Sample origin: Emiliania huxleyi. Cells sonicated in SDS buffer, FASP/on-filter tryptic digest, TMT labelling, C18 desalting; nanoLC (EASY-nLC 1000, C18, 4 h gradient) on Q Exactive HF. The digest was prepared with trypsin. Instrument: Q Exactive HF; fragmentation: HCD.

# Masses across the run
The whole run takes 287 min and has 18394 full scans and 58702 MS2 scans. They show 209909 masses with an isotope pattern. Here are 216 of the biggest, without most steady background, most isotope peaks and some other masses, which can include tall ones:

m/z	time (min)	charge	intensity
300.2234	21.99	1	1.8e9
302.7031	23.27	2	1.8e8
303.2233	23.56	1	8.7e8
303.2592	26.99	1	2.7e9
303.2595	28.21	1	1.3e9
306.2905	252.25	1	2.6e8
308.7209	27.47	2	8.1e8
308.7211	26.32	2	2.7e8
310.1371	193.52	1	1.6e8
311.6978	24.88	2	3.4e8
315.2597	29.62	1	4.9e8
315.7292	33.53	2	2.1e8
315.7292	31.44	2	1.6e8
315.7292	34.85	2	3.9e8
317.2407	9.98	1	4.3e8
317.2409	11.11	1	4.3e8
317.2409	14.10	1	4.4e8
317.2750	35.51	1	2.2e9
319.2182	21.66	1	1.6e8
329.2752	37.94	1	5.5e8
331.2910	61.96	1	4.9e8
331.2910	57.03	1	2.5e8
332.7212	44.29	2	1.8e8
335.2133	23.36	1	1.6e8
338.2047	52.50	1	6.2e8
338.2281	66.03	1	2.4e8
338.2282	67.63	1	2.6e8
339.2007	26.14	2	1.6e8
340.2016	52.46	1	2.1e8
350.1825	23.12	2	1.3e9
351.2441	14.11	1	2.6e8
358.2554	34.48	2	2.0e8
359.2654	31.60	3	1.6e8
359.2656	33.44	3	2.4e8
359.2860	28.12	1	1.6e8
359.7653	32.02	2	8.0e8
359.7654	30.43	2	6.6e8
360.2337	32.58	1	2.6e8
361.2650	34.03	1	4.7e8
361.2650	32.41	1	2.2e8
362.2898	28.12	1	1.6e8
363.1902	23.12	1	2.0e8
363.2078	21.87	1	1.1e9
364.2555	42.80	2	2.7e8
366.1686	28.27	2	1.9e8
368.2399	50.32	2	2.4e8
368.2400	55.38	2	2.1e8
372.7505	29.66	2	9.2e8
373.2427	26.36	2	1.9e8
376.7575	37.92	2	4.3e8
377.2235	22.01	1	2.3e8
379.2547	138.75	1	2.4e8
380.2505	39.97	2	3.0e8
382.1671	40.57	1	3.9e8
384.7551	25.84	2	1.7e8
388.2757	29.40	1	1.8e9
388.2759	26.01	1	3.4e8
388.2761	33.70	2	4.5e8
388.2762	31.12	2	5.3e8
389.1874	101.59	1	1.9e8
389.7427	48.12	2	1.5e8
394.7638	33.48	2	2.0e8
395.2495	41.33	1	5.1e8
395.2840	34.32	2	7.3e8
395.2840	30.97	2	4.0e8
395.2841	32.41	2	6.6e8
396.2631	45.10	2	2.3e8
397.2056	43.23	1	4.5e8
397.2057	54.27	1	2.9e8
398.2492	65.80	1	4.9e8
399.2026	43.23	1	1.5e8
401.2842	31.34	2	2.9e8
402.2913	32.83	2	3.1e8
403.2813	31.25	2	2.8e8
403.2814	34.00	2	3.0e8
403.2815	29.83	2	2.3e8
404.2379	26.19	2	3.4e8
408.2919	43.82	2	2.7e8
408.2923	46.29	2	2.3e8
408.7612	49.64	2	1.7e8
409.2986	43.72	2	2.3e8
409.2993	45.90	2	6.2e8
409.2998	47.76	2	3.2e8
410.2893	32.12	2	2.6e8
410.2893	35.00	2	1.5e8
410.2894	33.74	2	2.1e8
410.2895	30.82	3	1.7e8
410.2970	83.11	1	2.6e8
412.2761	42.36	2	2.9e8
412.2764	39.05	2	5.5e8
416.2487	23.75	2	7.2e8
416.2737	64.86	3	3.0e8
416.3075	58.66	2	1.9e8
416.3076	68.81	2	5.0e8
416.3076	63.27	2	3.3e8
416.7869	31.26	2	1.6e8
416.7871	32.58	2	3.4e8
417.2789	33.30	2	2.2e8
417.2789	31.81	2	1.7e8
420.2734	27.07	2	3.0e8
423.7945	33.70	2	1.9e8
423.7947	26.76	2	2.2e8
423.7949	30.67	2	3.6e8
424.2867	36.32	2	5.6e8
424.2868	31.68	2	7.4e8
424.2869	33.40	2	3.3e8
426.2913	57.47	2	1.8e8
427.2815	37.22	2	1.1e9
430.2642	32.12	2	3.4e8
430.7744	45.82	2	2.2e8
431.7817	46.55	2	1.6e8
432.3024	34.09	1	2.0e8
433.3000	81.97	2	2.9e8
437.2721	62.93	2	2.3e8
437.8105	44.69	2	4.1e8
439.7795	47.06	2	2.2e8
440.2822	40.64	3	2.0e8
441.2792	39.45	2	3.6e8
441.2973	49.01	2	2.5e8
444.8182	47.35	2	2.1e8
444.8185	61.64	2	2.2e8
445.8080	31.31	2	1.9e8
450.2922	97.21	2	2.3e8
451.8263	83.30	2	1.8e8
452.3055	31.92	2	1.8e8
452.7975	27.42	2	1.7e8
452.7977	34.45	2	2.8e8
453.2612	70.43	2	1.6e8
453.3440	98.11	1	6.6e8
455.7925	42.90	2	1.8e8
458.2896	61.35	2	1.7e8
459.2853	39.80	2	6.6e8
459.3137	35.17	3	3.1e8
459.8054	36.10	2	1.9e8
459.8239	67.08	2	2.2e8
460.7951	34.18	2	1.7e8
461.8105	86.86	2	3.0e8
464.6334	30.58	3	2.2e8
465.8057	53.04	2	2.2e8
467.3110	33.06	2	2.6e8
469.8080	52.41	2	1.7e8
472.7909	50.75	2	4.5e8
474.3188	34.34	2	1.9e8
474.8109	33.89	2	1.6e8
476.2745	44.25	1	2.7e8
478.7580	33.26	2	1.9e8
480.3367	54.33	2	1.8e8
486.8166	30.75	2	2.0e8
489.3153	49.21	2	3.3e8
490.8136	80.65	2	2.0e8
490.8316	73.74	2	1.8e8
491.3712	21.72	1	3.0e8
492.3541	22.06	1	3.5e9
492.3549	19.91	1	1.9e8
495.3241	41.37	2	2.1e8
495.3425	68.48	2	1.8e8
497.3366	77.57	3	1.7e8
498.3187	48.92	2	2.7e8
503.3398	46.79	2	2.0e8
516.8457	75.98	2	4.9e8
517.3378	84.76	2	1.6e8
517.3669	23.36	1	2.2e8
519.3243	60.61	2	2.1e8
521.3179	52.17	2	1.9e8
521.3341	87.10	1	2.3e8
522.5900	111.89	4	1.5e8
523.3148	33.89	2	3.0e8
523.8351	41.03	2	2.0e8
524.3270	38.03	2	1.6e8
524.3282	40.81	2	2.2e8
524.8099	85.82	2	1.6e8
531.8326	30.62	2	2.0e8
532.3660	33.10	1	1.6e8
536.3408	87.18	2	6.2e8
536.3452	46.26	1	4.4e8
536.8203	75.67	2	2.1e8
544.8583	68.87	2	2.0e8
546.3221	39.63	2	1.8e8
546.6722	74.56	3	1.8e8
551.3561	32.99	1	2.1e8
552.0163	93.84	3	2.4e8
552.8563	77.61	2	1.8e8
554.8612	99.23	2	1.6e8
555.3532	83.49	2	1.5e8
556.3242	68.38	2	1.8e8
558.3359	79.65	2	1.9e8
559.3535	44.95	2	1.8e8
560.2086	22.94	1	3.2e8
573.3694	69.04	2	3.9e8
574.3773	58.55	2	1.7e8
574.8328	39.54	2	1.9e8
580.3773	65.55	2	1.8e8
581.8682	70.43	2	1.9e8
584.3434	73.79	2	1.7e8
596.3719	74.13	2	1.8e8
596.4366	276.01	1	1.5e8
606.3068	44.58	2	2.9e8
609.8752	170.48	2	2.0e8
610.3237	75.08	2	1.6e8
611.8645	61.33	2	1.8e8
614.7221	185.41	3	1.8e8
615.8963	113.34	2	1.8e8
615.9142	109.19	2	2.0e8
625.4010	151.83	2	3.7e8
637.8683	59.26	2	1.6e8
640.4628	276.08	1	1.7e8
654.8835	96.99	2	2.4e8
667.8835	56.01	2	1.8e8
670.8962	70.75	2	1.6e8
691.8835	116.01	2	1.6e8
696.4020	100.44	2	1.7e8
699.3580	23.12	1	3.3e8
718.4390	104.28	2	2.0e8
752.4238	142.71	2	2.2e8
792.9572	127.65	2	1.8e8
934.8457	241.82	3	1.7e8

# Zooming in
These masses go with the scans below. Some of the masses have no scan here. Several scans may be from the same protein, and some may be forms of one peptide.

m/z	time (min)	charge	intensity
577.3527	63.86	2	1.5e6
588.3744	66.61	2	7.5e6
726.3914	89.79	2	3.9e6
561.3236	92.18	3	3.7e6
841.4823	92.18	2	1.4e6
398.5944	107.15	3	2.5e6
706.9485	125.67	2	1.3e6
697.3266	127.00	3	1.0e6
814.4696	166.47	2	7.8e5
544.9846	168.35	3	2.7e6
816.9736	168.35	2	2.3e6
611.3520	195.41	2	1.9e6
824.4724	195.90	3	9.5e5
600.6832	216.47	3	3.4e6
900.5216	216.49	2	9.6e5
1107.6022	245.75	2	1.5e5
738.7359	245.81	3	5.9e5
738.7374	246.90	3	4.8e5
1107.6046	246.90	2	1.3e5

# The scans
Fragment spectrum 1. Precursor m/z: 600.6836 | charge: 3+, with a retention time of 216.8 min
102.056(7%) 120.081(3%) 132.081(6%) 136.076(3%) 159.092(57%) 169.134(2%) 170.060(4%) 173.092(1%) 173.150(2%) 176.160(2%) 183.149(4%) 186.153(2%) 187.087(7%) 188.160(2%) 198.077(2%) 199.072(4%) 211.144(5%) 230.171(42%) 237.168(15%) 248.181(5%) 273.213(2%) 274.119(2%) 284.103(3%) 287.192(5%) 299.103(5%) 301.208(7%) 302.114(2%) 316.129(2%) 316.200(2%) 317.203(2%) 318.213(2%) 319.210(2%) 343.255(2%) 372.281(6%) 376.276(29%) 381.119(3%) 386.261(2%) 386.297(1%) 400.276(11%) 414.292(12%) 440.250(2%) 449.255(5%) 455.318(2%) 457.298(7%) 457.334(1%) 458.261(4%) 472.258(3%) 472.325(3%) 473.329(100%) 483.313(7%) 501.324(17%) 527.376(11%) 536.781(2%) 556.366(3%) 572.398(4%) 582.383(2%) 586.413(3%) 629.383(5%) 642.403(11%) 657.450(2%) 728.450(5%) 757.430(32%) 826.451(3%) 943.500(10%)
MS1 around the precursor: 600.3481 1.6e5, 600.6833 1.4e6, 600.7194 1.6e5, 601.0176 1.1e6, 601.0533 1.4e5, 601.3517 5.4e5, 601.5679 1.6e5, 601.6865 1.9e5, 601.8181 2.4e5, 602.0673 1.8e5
Best match: [+229.1629]-AILDDWEAALPK[+229.1629]
P(correct): 0.99
Runners-up: none in contention
Protein: glutamate synthase (ferredoxin) (EMIHUDRAFT_225692, R1DNU5)
Peaks accounted for:
m/z 376.276: y1
m/z 473.329: y2
m/z 237.168: y2^2
m/z 586.413: y3
m/z 657.450: y4
m/z 301.208: b1
m/z 414.292: b2
m/z 527.376: b3
m/z 642.403: b4
m/z 757.430: b5
m/z 455.318: y2-H2O
m/z 273.213: a1
m/z 386.297: a2
m/z 183.149: int. LP-CO
m/z 211.144: int. LP
m/z 274.119: int. DW-CO
m/z 302.114: int. DW
m/z 316.129: int. WE
m/z 102.056: immonium E
m/z 159.092: immonium W
m/z 230.171: tag ion

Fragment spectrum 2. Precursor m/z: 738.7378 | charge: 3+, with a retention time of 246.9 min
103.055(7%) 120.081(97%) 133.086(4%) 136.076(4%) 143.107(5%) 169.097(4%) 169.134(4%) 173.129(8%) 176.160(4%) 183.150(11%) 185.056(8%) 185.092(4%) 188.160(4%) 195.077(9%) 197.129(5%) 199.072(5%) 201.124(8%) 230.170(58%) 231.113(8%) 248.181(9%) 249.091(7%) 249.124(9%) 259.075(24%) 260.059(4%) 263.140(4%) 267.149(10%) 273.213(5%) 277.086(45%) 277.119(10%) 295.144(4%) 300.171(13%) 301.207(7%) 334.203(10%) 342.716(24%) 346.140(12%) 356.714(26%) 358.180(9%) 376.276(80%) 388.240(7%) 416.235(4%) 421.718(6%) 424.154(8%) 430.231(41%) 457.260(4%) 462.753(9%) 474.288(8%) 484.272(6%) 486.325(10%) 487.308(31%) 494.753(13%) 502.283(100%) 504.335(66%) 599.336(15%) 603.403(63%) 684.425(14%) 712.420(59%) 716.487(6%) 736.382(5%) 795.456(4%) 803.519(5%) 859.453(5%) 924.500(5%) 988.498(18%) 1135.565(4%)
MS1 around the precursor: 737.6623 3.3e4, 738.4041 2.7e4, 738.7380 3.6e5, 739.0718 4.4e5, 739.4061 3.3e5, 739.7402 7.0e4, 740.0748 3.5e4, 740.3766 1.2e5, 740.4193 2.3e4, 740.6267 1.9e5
Best match: [+229.1629]-ASNPIM[+15.9949]EFFESLVQK[+229.1629]
P(correct): 0.99
Runners-up: none in contention
Protein: Uncharacterized protein (EHUX00137_LOCUS47253, A0A7S3U084)
Peaks accounted for:
m/z 376.276: y1
m/z 504.335: y2
m/z 603.403: y3
m/z 716.487: y4
m/z 803.519: y5
m/z 301.207: b1
m/z 388.240: b2
m/z 502.283: b3
m/z 599.336: b4
m/z 712.420: b5
m/z 859.453: b6
m/z 988.498: b7
m/z 1135.565: b8
m/z 486.325: y2-H2O
m/z 487.308: y2-NH3
m/z 484.272: b3-H2O
m/z 795.456: b6-CH4SO
m/z 924.500: b7-CH4SO
m/z 273.213: a1
m/z 474.288: a3
m/z 684.425: a5
m/z 173.129: int. SL-CO
m/z 201.124: int. SL
m/z 249.091: int. M[+15.9949]E-CO
m/z 249.124: int. EF-CO
m/z 259.075: int. M[+15.9949]E-H2O
m/z 267.149: int. FF-CO
m/z 277.086: int. M[+15.9949]E
m/z 277.119: int. EF
m/z 295.144: int. FF
m/z 358.180: int. PIM[+15.9949]
m/z 424.154: int. M[+15.9949]EF
m/z 120.081: immonium F
m/z 230.170: tag ion

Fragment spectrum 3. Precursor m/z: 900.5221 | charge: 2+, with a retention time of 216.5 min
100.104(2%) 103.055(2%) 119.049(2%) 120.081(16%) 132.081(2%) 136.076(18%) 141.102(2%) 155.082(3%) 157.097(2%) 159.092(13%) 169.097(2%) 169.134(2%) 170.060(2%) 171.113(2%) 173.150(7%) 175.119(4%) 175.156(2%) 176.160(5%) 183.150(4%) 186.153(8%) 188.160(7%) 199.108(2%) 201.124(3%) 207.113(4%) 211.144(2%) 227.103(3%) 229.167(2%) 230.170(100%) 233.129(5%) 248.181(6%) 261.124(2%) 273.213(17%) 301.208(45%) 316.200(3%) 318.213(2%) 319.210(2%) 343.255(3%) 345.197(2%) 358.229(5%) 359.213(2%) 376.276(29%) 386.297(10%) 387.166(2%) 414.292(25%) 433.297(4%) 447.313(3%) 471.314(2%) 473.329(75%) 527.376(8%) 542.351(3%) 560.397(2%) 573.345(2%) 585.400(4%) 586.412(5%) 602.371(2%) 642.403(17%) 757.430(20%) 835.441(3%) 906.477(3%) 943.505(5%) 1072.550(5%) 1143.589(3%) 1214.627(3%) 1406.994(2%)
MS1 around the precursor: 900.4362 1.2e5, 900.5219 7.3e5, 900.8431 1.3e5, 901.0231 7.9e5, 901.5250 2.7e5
Same neutral mass as scan 1, at another charge and at about the same time. Recurring here: scan 1's b1, b2, b3, b4, b5, y1, y2 and y3.
Best match: [+229.1629]-AILDDWEAALPK[+229.1629]
P(correct): 0.99
Runners-up: none in contention
Protein: glutamate synthase (ferredoxin) (EMIHUDRAFT_225692, R1DNU5)
Peaks accounted for:
m/z 376.276: y1
m/z 473.329: y2
m/z 586.412: y3
m/z 301.208: b1
m/z 414.292: b2
m/z 527.376: b3
m/z 642.403: b4
m/z 757.430: b5
m/z 943.505: b6
m/z 1072.550: b7
m/z 1143.589: b8
m/z 1214.627: b9
m/z 273.213: a1
m/z 386.297: a2
m/z 183.150: int. LP-CO
m/z 211.144: int. LP
m/z 387.166: int. WEA
m/z 159.092: immonium W
m/z 230.170: tag ion

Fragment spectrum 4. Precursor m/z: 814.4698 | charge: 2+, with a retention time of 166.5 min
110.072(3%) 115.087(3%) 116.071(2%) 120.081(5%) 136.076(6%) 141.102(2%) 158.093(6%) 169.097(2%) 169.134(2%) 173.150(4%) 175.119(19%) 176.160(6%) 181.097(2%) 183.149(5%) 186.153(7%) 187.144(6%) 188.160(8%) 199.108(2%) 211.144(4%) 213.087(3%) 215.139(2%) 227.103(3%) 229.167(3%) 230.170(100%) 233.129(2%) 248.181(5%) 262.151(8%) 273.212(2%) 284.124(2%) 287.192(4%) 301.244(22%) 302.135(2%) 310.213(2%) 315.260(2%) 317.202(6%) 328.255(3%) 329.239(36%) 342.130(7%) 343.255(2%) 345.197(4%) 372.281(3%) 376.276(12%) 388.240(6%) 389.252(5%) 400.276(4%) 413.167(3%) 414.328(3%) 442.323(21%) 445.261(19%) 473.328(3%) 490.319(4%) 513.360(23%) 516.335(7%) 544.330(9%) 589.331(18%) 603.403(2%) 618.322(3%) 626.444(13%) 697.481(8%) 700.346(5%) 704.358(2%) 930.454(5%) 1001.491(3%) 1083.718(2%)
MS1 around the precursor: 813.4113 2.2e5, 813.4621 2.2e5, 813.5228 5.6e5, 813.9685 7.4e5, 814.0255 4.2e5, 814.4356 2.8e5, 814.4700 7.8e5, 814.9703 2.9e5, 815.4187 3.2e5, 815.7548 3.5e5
Best match: [+229.1629]-VLALAPEDAETLR at M+1
P(correct): 0.99
Runners-up: none in contention
Protein: Signal recognition particle subunit SRP72 (EMIHUDRAFT_109073, R1DUG0)
Peaks accounted for:
m/z 175.119: y1
m/z 389.252: y3
m/z 589.331: y5
m/z 704.358: y6
m/z 930.454: y8
m/z 1001.491: y9
m/z 329.239: b1
m/z 442.323: b2
m/z 513.360: b3
m/z 626.444: b4
m/z 697.481: b5
m/z 158.093: y1-NH3
m/z 301.244: a1
m/z 414.328: a2
m/z 284.124: int. AET-H2O
m/z 302.135: int. AET
m/z 342.130: int. PED
m/z 413.167: int. APED
m/z 230.170: tag ion

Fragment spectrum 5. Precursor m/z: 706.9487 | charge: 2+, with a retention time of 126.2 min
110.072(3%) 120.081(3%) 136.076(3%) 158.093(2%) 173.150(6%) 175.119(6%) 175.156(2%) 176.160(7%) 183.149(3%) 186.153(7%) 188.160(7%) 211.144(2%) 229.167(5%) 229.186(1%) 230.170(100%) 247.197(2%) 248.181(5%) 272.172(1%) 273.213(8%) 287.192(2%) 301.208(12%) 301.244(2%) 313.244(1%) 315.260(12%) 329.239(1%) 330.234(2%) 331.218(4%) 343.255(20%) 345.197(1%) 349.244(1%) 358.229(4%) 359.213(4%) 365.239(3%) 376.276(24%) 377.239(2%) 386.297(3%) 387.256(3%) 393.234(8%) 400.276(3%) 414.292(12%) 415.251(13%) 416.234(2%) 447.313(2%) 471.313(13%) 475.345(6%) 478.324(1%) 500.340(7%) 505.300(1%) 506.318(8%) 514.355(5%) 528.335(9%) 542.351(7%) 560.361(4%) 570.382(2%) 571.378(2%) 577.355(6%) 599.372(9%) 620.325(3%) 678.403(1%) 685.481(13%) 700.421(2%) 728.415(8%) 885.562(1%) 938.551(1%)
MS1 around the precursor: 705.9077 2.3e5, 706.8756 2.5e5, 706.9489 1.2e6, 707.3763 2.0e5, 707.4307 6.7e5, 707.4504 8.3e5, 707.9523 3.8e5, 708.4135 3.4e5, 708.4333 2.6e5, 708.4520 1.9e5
Best match: [+229.1629]-ANLAEPLVK[+229.1629]
P(correct): 0.99
Runners-up: none in contention
Protein: Signal recognition particle subunit SRP72 (EMIHUDRAFT_109073, R1DUG0)
Peaks accounted for:
m/z 376.276: y1
m/z 475.345: y2
m/z 685.481: y4
m/z 885.562: y6
m/z 301.208: b1
m/z 415.251: b2
m/z 528.335: b3
m/z 599.372: b4
m/z 728.415: b5
m/z 938.551: b7
m/z 273.213: a1
m/z 387.256: a2
m/z 500.340: a3
m/z 571.378: a4
m/z 700.421: a5
m/z 230.170: tag ion

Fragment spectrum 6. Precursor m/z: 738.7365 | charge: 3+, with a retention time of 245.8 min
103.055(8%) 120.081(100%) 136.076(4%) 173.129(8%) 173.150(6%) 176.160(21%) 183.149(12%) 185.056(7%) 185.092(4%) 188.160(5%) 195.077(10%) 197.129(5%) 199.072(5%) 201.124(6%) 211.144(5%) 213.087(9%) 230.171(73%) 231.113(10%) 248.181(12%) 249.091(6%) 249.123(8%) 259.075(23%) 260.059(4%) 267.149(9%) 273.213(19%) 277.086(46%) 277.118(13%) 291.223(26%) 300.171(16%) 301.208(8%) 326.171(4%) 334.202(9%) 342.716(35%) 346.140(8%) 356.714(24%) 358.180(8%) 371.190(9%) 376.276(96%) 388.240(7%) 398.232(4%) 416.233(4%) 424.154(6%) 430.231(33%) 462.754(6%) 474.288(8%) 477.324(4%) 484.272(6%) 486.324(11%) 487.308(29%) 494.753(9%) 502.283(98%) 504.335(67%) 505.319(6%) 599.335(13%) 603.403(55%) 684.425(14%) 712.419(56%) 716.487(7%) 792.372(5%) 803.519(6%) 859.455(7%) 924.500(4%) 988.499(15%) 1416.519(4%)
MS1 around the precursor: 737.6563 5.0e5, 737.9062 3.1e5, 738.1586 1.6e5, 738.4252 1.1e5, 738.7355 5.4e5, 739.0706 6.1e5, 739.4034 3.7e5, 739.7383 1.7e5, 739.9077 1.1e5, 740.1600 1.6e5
Same precursor as scan 2. The peaks in common include scan 2's b5, b6, b7, y1, y2, y3, y4 and y5.
Best match: [+229.1629]-ASNPIM[+15.9949]EFFESLVQK[+229.1629]
P(correct): 0.99
Runners-up: none in contention
Protein: Uncharacterized protein (EHUX00137_LOCUS47253, A0A7S3U084)
Peaks accounted for:
m/z 376.276: y1
m/z 504.335: y2
m/z 603.403: y3
m/z 716.487: y4
m/z 803.519: y5
m/z 301.208: b1
m/z 388.240: b2
m/z 502.283: b3
m/z 599.335: b4
m/z 712.419: b5
m/z 859.455: b6
m/z 988.499: b7
m/z 486.324: y2-H2O
m/z 487.308: y2-NH3
m/z 484.272: b3-H2O
m/z 924.500: b7-CH4SO
m/z 273.213: a1
m/z 474.288: a3
m/z 684.425: a5
m/z 173.129: int. SL-CO
m/z 183.149: int. PI-CO
m/z 201.124: int. SL
m/z 211.144: int. PI
m/z 249.091: int. M[+15.9949]E-CO
m/z 249.123: int. EF-CO
m/z 259.075: int. M[+15.9949]E-H2O
m/z 277.086: int. M[+15.9949]E
m/z 277.118: int. EF
m/z 358.180: int. PIM[+15.9949]
m/z 424.154: int. M[+15.9949]EF
m/z 120.081: immonium F
m/z 230.171: tag ion

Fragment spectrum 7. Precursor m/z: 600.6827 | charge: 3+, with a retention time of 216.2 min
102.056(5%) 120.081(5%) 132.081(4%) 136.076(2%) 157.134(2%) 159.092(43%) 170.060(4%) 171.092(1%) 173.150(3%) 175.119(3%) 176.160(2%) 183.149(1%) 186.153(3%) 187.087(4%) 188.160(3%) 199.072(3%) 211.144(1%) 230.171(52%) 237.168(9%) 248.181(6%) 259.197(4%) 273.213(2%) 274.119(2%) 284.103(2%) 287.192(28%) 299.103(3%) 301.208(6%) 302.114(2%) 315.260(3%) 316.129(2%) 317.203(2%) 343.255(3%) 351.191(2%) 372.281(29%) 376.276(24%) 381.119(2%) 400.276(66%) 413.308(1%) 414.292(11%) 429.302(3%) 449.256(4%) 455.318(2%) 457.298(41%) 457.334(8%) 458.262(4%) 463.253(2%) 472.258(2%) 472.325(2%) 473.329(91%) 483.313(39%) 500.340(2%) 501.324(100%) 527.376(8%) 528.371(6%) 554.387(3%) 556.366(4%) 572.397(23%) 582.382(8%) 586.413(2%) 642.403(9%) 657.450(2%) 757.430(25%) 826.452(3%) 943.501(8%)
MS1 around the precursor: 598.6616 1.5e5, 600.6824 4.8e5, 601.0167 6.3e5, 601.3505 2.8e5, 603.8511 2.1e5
Same precursor as scan 1. The peaks in common include scan 1's b3, b4, b5, y1, y2, y2^2, y3 and y4.
Best match: [+229.1629]-AILDDWEAALPK[+229.1629]
P(correct): 0.99
Runners-up: none in contention
Protein: glutamate synthase (ferredoxin) (EMIHUDRAFT_225692, R1DNU5)
Peaks accounted for:
m/z 376.276: y1
m/z 473.329: y2
m/z 237.168: y2^2
m/z 586.413: y3
m/z 657.450: y4
m/z 301.208: b1
m/z 414.292: b2
m/z 527.376: b3
m/z 642.403: b4
m/z 757.430: b5
m/z 943.501: b6
m/z 455.318: y2-H2O
m/z 273.213: a1
m/z 102.056: immonium E
m/z 159.092: immonium W
m/z 230.171: tag ion

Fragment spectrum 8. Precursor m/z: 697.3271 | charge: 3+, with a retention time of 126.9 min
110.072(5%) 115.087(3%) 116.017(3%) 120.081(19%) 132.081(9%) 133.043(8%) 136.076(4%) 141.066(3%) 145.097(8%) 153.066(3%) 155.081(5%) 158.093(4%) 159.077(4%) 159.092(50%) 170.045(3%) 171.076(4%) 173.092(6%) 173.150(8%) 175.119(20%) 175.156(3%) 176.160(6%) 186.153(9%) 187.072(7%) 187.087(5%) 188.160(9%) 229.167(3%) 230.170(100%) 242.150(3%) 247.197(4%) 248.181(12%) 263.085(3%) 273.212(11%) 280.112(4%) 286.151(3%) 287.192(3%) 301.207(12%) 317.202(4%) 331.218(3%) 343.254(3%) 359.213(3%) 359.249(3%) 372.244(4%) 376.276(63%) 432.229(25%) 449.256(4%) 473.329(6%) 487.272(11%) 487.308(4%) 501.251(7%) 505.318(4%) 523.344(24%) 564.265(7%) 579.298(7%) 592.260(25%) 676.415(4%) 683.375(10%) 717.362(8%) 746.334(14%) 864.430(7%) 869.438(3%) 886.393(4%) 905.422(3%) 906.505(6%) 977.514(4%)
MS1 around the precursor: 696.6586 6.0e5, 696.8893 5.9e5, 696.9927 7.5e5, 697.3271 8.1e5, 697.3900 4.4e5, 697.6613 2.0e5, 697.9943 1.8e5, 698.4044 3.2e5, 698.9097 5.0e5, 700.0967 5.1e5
Best match: [+229.1629]-SDC[+57.0215]PGWTADGEC[+57.0215]FK[+229.1629] at M+2
P(correct): 0.99
Runners-up: none in contention
Protein: ShKT domain-containing protein (EMIHUDRAFT_420487, R1BY47)
Peaks accounted for:
m/z 376.276: y1
m/z 523.344: y2
m/z 683.375: y3
m/z 869.438: y5
m/z 886.393: y13^2
m/z 317.202: b1
m/z 432.229: b2
m/z 592.260: b3
m/z 746.334: b5
m/z 359.249: y1-NH3
m/z 564.265: a3
m/z 120.081: immonium F
m/z 133.043: immonium C(cam)
m/z 159.092: immonium W
m/z 230.170: tag ion

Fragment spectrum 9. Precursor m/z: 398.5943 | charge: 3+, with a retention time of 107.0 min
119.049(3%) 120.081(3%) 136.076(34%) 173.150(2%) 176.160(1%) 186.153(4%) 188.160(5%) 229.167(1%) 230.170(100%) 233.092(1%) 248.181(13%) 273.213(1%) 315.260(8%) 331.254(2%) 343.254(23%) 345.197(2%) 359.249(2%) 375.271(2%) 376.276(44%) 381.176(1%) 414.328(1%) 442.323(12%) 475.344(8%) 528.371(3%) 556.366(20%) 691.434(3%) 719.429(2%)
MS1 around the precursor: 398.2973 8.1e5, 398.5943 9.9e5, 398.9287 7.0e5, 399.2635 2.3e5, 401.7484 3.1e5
Best match: [+229.1629]-ALAAYVK[+229.1629]
P(correct): 0.60
Runners-up: none in contention
Protein: J domain-containing protein (EMIHUDRAFT_62466, R1E1V6), if the peptide is right
Peaks accounted for:
m/z 376.276: y1
m/z 475.344: y2
m/z 556.366: b4
m/z 719.429: b5
m/z 359.249: y1-NH3
m/z 691.434: y4-H2O
m/z 273.213: a1
m/z 528.371: a4
m/z 136.076: immonium Y
m/z 230.170: tag ion

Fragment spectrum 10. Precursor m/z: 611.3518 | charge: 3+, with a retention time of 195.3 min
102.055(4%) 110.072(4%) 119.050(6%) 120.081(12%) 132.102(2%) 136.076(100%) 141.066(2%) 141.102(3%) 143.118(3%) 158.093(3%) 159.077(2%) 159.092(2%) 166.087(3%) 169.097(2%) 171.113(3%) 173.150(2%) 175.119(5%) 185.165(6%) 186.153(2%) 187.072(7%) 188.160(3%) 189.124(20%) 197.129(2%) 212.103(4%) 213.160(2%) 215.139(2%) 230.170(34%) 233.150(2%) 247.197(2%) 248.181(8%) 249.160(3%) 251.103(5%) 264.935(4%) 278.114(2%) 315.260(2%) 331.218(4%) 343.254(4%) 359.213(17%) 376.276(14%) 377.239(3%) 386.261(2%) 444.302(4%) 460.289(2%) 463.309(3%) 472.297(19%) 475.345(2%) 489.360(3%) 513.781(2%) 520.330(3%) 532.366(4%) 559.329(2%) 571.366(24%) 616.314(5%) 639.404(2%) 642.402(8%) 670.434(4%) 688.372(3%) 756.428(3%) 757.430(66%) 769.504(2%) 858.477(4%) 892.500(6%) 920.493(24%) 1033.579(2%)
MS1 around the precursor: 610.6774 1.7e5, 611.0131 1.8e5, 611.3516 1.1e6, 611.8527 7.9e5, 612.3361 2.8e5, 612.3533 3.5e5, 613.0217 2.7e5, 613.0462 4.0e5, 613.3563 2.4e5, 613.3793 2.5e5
Best match: [+229.1629]-ELSELGLADAAALTAR at M+2
P(correct): 0.55
Runners-up: none in contention
Protein: Uncharacterized protein (EMIHUDRAFT_120338, R1DKV3), if the peptide is right
Peaks accounted for:
m/z 175.119: y1
m/z 460.289: y4
m/z 359.213: b1
m/z 472.297: b2
m/z 559.329: b3
m/z 688.372: b4
m/z 858.477: b6
m/z 158.093: y1-NH3
m/z 331.218: a1
m/z 444.302: a2
m/z 102.055: immonium E
m/z 230.170: tag ion

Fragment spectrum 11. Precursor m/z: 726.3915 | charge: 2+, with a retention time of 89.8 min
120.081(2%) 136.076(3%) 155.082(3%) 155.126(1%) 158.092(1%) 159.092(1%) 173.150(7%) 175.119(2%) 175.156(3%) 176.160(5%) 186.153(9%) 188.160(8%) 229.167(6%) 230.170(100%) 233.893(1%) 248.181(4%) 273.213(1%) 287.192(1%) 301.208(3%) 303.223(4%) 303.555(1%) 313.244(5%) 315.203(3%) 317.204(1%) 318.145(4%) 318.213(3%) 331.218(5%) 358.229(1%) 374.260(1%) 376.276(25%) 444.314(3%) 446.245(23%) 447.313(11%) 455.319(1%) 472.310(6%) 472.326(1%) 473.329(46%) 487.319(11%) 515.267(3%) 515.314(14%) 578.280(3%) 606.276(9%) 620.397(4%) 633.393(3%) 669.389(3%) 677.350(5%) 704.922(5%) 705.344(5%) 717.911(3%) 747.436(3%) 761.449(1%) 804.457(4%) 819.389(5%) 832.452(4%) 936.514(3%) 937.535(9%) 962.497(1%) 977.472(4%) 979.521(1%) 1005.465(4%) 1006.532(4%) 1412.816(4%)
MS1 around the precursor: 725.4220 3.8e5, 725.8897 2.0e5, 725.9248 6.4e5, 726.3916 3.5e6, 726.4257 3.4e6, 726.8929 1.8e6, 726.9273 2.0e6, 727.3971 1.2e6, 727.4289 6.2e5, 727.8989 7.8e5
Best match: [+229.1629]-TDC[+57.0215]VNWAK[+229.1629]
P(correct): 0.99
Runners-up: none in contention
Protein: ShKT domain-containing protein (EMIHUDRAFT_420487, R1BY47)
Peaks accounted for:
m/z 376.276: y1
m/z 447.313: y2
m/z 633.393: y3
m/z 747.436: y4
m/z 1006.532: y6
m/z 331.218: b1
m/z 446.245: b2
m/z 606.276: b3
m/z 705.344: b4
m/z 819.389: b5
m/z 1005.465: b6
m/z 303.223: a1
m/z 578.280: a3
m/z 677.350: a4
m/z 977.472: a6
m/z 159.092: immonium W
m/z 230.170: tag ion

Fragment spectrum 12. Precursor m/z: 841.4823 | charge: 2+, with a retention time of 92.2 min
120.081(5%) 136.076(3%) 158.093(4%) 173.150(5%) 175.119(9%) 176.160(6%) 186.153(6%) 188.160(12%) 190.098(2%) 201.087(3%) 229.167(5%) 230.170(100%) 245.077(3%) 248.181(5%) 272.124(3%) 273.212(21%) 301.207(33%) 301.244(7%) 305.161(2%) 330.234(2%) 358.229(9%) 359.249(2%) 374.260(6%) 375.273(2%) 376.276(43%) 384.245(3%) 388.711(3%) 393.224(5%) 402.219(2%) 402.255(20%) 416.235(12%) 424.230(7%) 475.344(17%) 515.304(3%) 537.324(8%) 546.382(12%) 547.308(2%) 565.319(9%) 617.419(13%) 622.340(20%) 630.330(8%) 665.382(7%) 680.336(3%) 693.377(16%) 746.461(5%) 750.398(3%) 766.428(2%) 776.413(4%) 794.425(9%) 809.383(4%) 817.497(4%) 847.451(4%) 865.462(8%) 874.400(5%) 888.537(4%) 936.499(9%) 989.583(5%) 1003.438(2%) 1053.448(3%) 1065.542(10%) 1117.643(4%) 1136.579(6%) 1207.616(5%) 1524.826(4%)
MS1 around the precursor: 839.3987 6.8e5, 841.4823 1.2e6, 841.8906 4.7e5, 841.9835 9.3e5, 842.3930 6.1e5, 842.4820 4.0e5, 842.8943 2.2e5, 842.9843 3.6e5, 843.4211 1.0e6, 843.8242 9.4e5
Best match: [+229.1629]-ATYGATAAEAAVK[+229.1629]
P(correct): 0.99
Runners-up: none in contention
Protein: Uncharacterized protein (EHUX00137_LOCUS47253, A0A7S3U084)
Peaks accounted for:
m/z 376.276: y1
m/z 475.344: y2
m/z 546.382: y3
m/z 617.419: y4
m/z 746.461: y5
m/z 817.497: y6
m/z 888.537: y7
m/z 989.583: y8
m/z 1117.643: y10
m/z 301.207: b1
m/z 402.255: b2
m/z 565.319: b3
m/z 622.340: b4
m/z 693.377: b5
m/z 794.425: b6
m/z 865.462: b7
m/z 936.499: b8
m/z 1065.542: b9
m/z 1136.579: b10
m/z 1207.616: b11
m/z 359.249: y1-NH3
m/z 384.245: b2-H2O
m/z 547.308: b3-H2O
m/z 776.413: b6-H2O
m/z 847.451: b7-H2O
m/z 273.212: a1
m/z 374.260: a2
m/z 537.324: a3
m/z 665.382: a5
m/z 766.428: a6
m/z 201.087: int. AE
m/z 272.124: int. AAE
m/z 136.076: immonium Y
m/z 230.170: tag ion

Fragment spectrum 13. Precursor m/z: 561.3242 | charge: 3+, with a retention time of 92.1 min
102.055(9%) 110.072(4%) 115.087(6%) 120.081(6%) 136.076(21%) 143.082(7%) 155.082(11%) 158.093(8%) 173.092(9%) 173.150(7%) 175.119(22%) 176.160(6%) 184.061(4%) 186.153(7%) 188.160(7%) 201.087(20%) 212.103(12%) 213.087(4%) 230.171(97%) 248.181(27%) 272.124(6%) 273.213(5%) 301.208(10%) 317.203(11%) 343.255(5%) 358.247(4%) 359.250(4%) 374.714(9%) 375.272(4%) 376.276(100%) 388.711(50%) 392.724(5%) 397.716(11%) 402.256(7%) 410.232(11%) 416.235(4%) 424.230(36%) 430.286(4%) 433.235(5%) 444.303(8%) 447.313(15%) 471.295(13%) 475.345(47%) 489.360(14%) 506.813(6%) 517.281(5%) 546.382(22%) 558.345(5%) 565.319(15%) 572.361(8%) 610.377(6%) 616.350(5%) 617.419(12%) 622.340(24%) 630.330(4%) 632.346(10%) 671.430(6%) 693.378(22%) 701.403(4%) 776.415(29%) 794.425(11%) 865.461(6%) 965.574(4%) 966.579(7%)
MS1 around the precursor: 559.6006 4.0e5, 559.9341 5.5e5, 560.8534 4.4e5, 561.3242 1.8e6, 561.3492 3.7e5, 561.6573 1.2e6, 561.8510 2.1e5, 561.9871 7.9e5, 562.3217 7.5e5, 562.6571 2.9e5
The same neutral mass as scan 12, in a different charge state and at about the same time. Recurring here: that scan's b4, b5, b6, b7, y1, y2, y3 and y4.
Best match: [+229.1629]-ATYGATAAEAAVK[+229.1629]
P(correct): 0.99
Runners-up: none in contention
Protein: Uncharacterized protein (EHUX00137_LOCUS47253, A0A7S3U084)
Peaks accounted for:
m/z 376.276: y1
m/z 475.345: y2
m/z 546.382: y3
m/z 617.419: y4
m/z 301.208: b1
m/z 402.256: b2
m/z 565.319: b3
m/z 622.340: b4
m/z 693.378: b5
m/z 794.425: b6
m/z 865.461: b7
m/z 359.250: y1-NH3
m/z 632.346: y11-NH3^2
m/z 776.415: b6-H2O
m/z 273.213: a1
m/z 272.124: int. AAE
m/z 102.055: immonium E
m/z 136.076: immonium Y
m/z 230.171: tag ion

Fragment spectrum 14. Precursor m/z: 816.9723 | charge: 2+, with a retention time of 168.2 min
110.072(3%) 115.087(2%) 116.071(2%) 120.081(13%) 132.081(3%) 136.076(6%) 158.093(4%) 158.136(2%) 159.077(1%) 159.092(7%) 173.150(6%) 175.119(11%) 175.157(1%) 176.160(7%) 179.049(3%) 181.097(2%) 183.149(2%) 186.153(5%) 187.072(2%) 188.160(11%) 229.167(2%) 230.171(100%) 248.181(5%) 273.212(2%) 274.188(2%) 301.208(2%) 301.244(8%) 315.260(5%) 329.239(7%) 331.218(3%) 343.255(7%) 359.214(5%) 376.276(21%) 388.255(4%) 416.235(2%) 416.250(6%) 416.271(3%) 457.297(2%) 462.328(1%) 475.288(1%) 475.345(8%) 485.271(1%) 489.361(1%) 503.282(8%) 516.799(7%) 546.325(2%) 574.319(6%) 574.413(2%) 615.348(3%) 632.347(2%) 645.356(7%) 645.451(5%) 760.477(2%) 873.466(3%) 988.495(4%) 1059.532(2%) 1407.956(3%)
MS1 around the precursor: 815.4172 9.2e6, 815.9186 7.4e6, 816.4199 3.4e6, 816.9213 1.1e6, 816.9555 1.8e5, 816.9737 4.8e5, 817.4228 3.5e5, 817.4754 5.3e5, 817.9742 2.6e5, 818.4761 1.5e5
Best match: [+229.1629]-WSAAIDDAVVK[+229.1629]
P(correct): 0.99
Runners-up: none in contention
Protein: Uncharacterized protein (EHUX00137_LOCUS47253, A0A7S3U084)
Peaks accounted for:
m/z 376.276: y1
m/z 475.345: y2
m/z 574.413: y3
m/z 645.451: y4
m/z 760.477: y5
m/z 416.250: b1
m/z 503.282: b2
m/z 574.319: b3
m/z 645.356: b4
m/z 873.466: b6
m/z 988.495: b7
m/z 1059.532: b8
m/z 485.271: b2-H2O
m/z 388.255: a1
m/z 475.288: a2
m/z 546.325: a3
m/z 159.092: immonium W
m/z 230.171: tag ion

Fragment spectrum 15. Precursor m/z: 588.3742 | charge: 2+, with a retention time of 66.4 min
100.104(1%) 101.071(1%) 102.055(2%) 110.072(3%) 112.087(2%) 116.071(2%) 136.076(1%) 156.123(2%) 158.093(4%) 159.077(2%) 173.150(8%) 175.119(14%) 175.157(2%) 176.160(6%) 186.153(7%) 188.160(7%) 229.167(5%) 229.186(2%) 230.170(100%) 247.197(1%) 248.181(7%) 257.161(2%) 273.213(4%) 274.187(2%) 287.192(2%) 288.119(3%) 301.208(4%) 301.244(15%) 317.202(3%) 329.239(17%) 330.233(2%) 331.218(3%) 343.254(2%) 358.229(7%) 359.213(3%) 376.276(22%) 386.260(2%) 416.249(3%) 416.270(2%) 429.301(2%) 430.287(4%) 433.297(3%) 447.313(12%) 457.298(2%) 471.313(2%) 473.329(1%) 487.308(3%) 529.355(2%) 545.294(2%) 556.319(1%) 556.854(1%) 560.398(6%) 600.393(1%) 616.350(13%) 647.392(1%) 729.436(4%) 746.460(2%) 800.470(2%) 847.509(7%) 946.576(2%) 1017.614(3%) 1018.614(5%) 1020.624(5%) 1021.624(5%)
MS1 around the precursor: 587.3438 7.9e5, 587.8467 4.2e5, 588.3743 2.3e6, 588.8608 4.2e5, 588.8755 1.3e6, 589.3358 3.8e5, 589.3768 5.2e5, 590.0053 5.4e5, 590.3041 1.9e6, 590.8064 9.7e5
Best match: [+229.1629]-VTGEIAK[+229.1629]
P(correct): 0.99
Runners-up: none in contention
Protein: glutamate synthase (ferredoxin) (EMIHUDRAFT_225692, R1DNU5)
Peaks accounted for:
m/z 376.276: y1
m/z 447.313: y2
m/z 560.398: y3
m/z 746.460: y5
m/z 847.509: y6
m/z 329.239: b1
m/z 430.287: b2
m/z 487.308: b3
m/z 616.350: b4
m/z 729.436: b5
m/z 800.470: b6
m/z 429.301: y2-H2O
m/z 301.244: a1
m/z 288.119: int. TGE
m/z 102.055: immonium E
m/z 230.170: tag ion

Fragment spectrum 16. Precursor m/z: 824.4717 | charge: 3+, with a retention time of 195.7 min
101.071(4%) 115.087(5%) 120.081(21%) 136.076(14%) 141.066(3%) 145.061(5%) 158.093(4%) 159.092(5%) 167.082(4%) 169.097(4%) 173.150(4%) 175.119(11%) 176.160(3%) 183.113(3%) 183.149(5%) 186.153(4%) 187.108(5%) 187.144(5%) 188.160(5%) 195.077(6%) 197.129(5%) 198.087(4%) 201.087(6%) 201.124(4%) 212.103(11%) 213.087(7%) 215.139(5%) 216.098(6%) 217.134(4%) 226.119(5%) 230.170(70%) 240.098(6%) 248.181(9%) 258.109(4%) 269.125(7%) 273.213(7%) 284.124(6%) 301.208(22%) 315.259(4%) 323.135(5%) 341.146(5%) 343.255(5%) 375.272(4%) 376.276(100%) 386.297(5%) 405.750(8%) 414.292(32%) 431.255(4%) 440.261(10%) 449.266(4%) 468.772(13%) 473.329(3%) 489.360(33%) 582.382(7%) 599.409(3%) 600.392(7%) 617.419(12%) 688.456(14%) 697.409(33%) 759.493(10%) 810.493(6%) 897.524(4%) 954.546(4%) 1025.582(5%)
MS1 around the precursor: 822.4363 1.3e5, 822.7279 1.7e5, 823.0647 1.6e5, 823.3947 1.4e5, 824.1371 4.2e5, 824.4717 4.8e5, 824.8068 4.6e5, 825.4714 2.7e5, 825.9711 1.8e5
Best match: [+229.1629]-ALPADLSGASGAEQTLAAQIK[+229.1629] at M+1
P(correct): 0.99
Runners-up: none in contention
Protein: Signal recognition particle subunit SRP72 (EMIHUDRAFT_109073, R1DUG0)
Peaks accounted for:
m/z 376.276: y1
m/z 489.360: y2
m/z 617.419: y3
m/z 688.456: y4
m/z 759.493: y5
m/z 301.208: b1
m/z 414.292: b2
m/z 582.382: b4
m/z 697.409: b5
m/z 810.493: b6
m/z 897.524: b7
m/z 954.546: b8
m/z 1025.582: b9
m/z 599.409: y3-H2O
m/z 600.392: y3-NH3
m/z 273.213: a1
m/z 386.297: a2
m/z 145.061: int. SG
m/z 169.097: int. PA
m/z 183.113: int. LS-H2O
m/z 187.144: int. TL-CO
m/z 197.129: int. TL-H2O
m/z 198.087: int. SGA-H2O
m/z 201.087: int. AE
m/z 201.124: int. LS
m/z 215.139: int. TL
m/z 216.098: int. SGA
m/z 240.098: int. EQ-H2O
m/z 258.109: int. EQ
m/z 284.124: int. PAD
m/z 101.071: immonium Q
m/z 230.170: tag ion

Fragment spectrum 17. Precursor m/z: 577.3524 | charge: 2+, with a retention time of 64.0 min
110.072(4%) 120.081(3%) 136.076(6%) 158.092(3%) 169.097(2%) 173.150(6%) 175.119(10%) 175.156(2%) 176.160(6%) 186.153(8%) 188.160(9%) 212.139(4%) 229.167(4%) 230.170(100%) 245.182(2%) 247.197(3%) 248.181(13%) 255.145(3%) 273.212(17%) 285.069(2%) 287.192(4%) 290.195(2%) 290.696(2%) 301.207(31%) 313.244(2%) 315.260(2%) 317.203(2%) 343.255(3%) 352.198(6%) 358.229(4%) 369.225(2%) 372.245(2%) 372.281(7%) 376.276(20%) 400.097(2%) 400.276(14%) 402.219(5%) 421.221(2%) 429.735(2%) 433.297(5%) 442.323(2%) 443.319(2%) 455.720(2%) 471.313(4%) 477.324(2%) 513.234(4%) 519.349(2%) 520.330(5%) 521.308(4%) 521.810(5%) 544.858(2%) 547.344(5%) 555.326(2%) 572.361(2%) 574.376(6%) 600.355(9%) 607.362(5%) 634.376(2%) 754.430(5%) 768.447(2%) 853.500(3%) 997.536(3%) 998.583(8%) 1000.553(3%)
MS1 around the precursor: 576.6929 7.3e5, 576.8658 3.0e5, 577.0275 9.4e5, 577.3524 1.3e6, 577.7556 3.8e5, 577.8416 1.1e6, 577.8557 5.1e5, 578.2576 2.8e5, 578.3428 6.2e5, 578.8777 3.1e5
Best match: [+229.1629]-AVFSSGK[+229.1629]
P(correct): 0.99
Runners-up: none in contention
Protein: DNA replication licensing factor MCM6 (EMIHUDRAFT_233634, R1F8Z4)
Peaks accounted for:
m/z 376.276: y1
m/z 433.297: y2
m/z 520.330: y3
m/z 607.362: y4
m/z 754.430: y5
m/z 853.500: y6
m/z 301.207: b1
m/z 400.276: b2
m/z 547.344: b3
m/z 634.376: b4
m/z 273.212: a1
m/z 372.281: a2
m/z 519.349: a3
m/z 120.081: immonium F
m/z 230.170: tag ion

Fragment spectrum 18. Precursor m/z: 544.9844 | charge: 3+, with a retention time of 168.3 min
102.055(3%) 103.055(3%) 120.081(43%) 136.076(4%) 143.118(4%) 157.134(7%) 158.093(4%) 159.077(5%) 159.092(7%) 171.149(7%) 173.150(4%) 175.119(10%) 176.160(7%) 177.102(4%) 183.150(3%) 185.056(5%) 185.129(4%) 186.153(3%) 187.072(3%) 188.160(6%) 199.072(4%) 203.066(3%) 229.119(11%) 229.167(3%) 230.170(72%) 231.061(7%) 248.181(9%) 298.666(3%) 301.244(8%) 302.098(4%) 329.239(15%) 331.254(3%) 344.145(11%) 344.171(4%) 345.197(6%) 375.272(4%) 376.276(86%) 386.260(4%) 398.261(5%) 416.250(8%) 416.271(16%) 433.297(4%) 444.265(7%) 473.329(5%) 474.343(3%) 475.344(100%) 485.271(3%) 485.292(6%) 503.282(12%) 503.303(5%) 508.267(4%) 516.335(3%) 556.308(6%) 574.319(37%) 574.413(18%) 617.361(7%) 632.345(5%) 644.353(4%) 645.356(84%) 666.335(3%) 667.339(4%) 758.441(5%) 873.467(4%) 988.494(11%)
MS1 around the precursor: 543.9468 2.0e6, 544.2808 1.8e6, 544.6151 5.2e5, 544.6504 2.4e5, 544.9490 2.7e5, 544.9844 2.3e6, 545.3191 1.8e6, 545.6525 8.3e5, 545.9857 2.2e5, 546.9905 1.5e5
Same neutral mass as scan 14, in a different charge state and at about the same time. Shared peaks include scan 14's b2, b3, b4, b6, b7, y1, y2 and y3.
Best match: [+229.1629]-WSAAIDDAVVK[+229.1629]
P(correct): 0.99
Runners-up: none in contention
Protein: Uncharacterized protein (EHUX00137_LOCUS47253, A0A7S3U084)
Peaks accounted for:
m/z 376.276: y1
m/z 475.344: y2
m/z 574.413: y3
m/z 416.250: b1
m/z 503.282: b2
m/z 574.319: b3
m/z 645.356: b4
m/z 758.441: b5
m/z 873.467: b6
m/z 988.494: b7
m/z 485.271: b2-H2O
m/z 556.308: b3-H2O
m/z 617.361: a4
m/z 157.134: int. AI-CO
m/z 159.077: int. SA
m/z 185.129: int. AI
m/z 187.072: int. DA
m/z 203.066: int. DD-CO
m/z 229.119: int. ID
m/z 231.061: int. DD
m/z 302.098: int. DDA
m/z 344.145: int. IDD
m/z 159.092: immonium W
m/z 230.170: tag ion
Probable co-eluting peptide: [+229.1629]-VSSEQGFSAFWR/3 at m/z 543.95, with y1 175.119, b2 416.271, b3 503.303, y3 508.267, b4 632.345, y5 666.335

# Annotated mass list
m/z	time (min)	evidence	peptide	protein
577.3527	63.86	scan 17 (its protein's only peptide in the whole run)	[+229.1629]-AVFSSGK[+229.1629]	DNA replication licensing factor MCM6 (R1F8Z4) (rests on one peptide)
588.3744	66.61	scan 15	[+229.1629]-VTGEIAK[+229.1629]	glutamate synthase (ferredoxin) (R1DNU5)
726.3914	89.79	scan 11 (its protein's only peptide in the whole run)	[+229.1629]-TDC[+57.0215]VNWAK[+229.1629]	ShKT domain-containing protein (R1BY47) (rests on one peptide)
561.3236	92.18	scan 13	[+229.1629]-ATYGATAAEAAVK[+229.1629]	Uncharacterized protein (A0A7S3U084)
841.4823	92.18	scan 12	[+229.1629]-ATYGATAAEAAVK[+229.1629]	Uncharacterized protein (A0A7S3U084)
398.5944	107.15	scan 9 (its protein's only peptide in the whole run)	[+229.1629]-ALAAYVK[+229.1629] (uncertain)	J domain-containing protein (R1E1V6), if the peptide is right (rests on one peptide)
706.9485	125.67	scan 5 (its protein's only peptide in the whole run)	[+229.1629]-ANLAEPLVK[+229.1629]	Signal recognition particle subunit SRP72 (R1DUG0) (rests on one peptide)
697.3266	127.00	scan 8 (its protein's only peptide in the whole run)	[+229.1629]-SDC[+57.0215]PGWTADGEC[+57.0215]FK[+229.1629] at M+2	ShKT domain-containing protein (R1BY47) (rests on one peptide)
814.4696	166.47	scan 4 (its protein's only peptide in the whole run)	[+229.1629]-VLALAPEDAETLR at M+1	Signal recognition particle subunit SRP72 (R1DUG0) (rests on one peptide)
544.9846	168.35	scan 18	[+229.1629]-WSAAIDDAVVK[+229.1629]	Uncharacterized protein (A0A7S3U084)
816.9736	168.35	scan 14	[+229.1629]-WSAAIDDAVVK[+229.1629]	Uncharacterized protein (A0A7S3U084)
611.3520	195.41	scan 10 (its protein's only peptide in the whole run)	[+229.1629]-ELSELGLADAAALTAR at M+2 (uncertain)	Uncharacterized protein (R1DKV3), if the peptide is right (rests on one peptide)
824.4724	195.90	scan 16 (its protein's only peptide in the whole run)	[+229.1629]-ALPADLSGASGAEQTLAAQIK[+229.1629] at M+1	Signal recognition particle subunit SRP72 (R1DUG0) (rests on one peptide)
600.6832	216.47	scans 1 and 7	[+229.1629]-AILDDWEAALPK[+229.1629]	glutamate synthase (ferredoxin) (R1DNU5)
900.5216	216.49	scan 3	[+229.1629]-AILDDWEAALPK[+229.1629]	glutamate synthase (ferredoxin) (R1DNU5)
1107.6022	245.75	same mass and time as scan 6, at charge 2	[+229.1629]-ASNPIM[+15.9949]EFFESLVQK[+229.1629]	Uncharacterized protein (A0A7S3U084)
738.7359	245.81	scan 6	[+229.1629]-ASNPIM[+15.9949]EFFESLVQK[+229.1629]	Uncharacterized protein (A0A7S3U084)
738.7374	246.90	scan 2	[+229.1629]-ASNPIM[+15.9949]EFFESLVQK[+229.1629]	Uncharacterized protein (A0A7S3U084)
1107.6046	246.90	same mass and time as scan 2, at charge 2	[+229.1629]-ASNPIM[+15.9949]EFFESLVQK[+229.1629]	Uncharacterized protein (A0A7S3U084)

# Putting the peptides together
- Scans 1, 3, 7 and 15: 2 peptides of glutamate synthase (ferredoxin) (EMIHUDRAFT_225692, R1DNU5). These scans cover residues 1019-1025 and 1169-1180 of its 1222 residues.
- Scans 2, 6, 12, 13, 14 and 18: 3 peptides of Uncharacterized protein (EHUX00137_LOCUS47253, A0A7S3U084). These scans cover residues 59-73 and 111-134 of its 136 residues.
- Scans 4, 5 and 16: 3 peptides of Signal recognition particle subunit SRP72 (EMIHUDRAFT_109073, R1DUG0). These scans cover residues 34-46, 92-112 and 229-237 of its 470 residues.
- Scans 8 and 11: 2 peptides of ShKT domain-containing protein (EMIHUDRAFT_420487, R1BY47). These scans cover residues 25-32 and 140-153 of its 258 residues.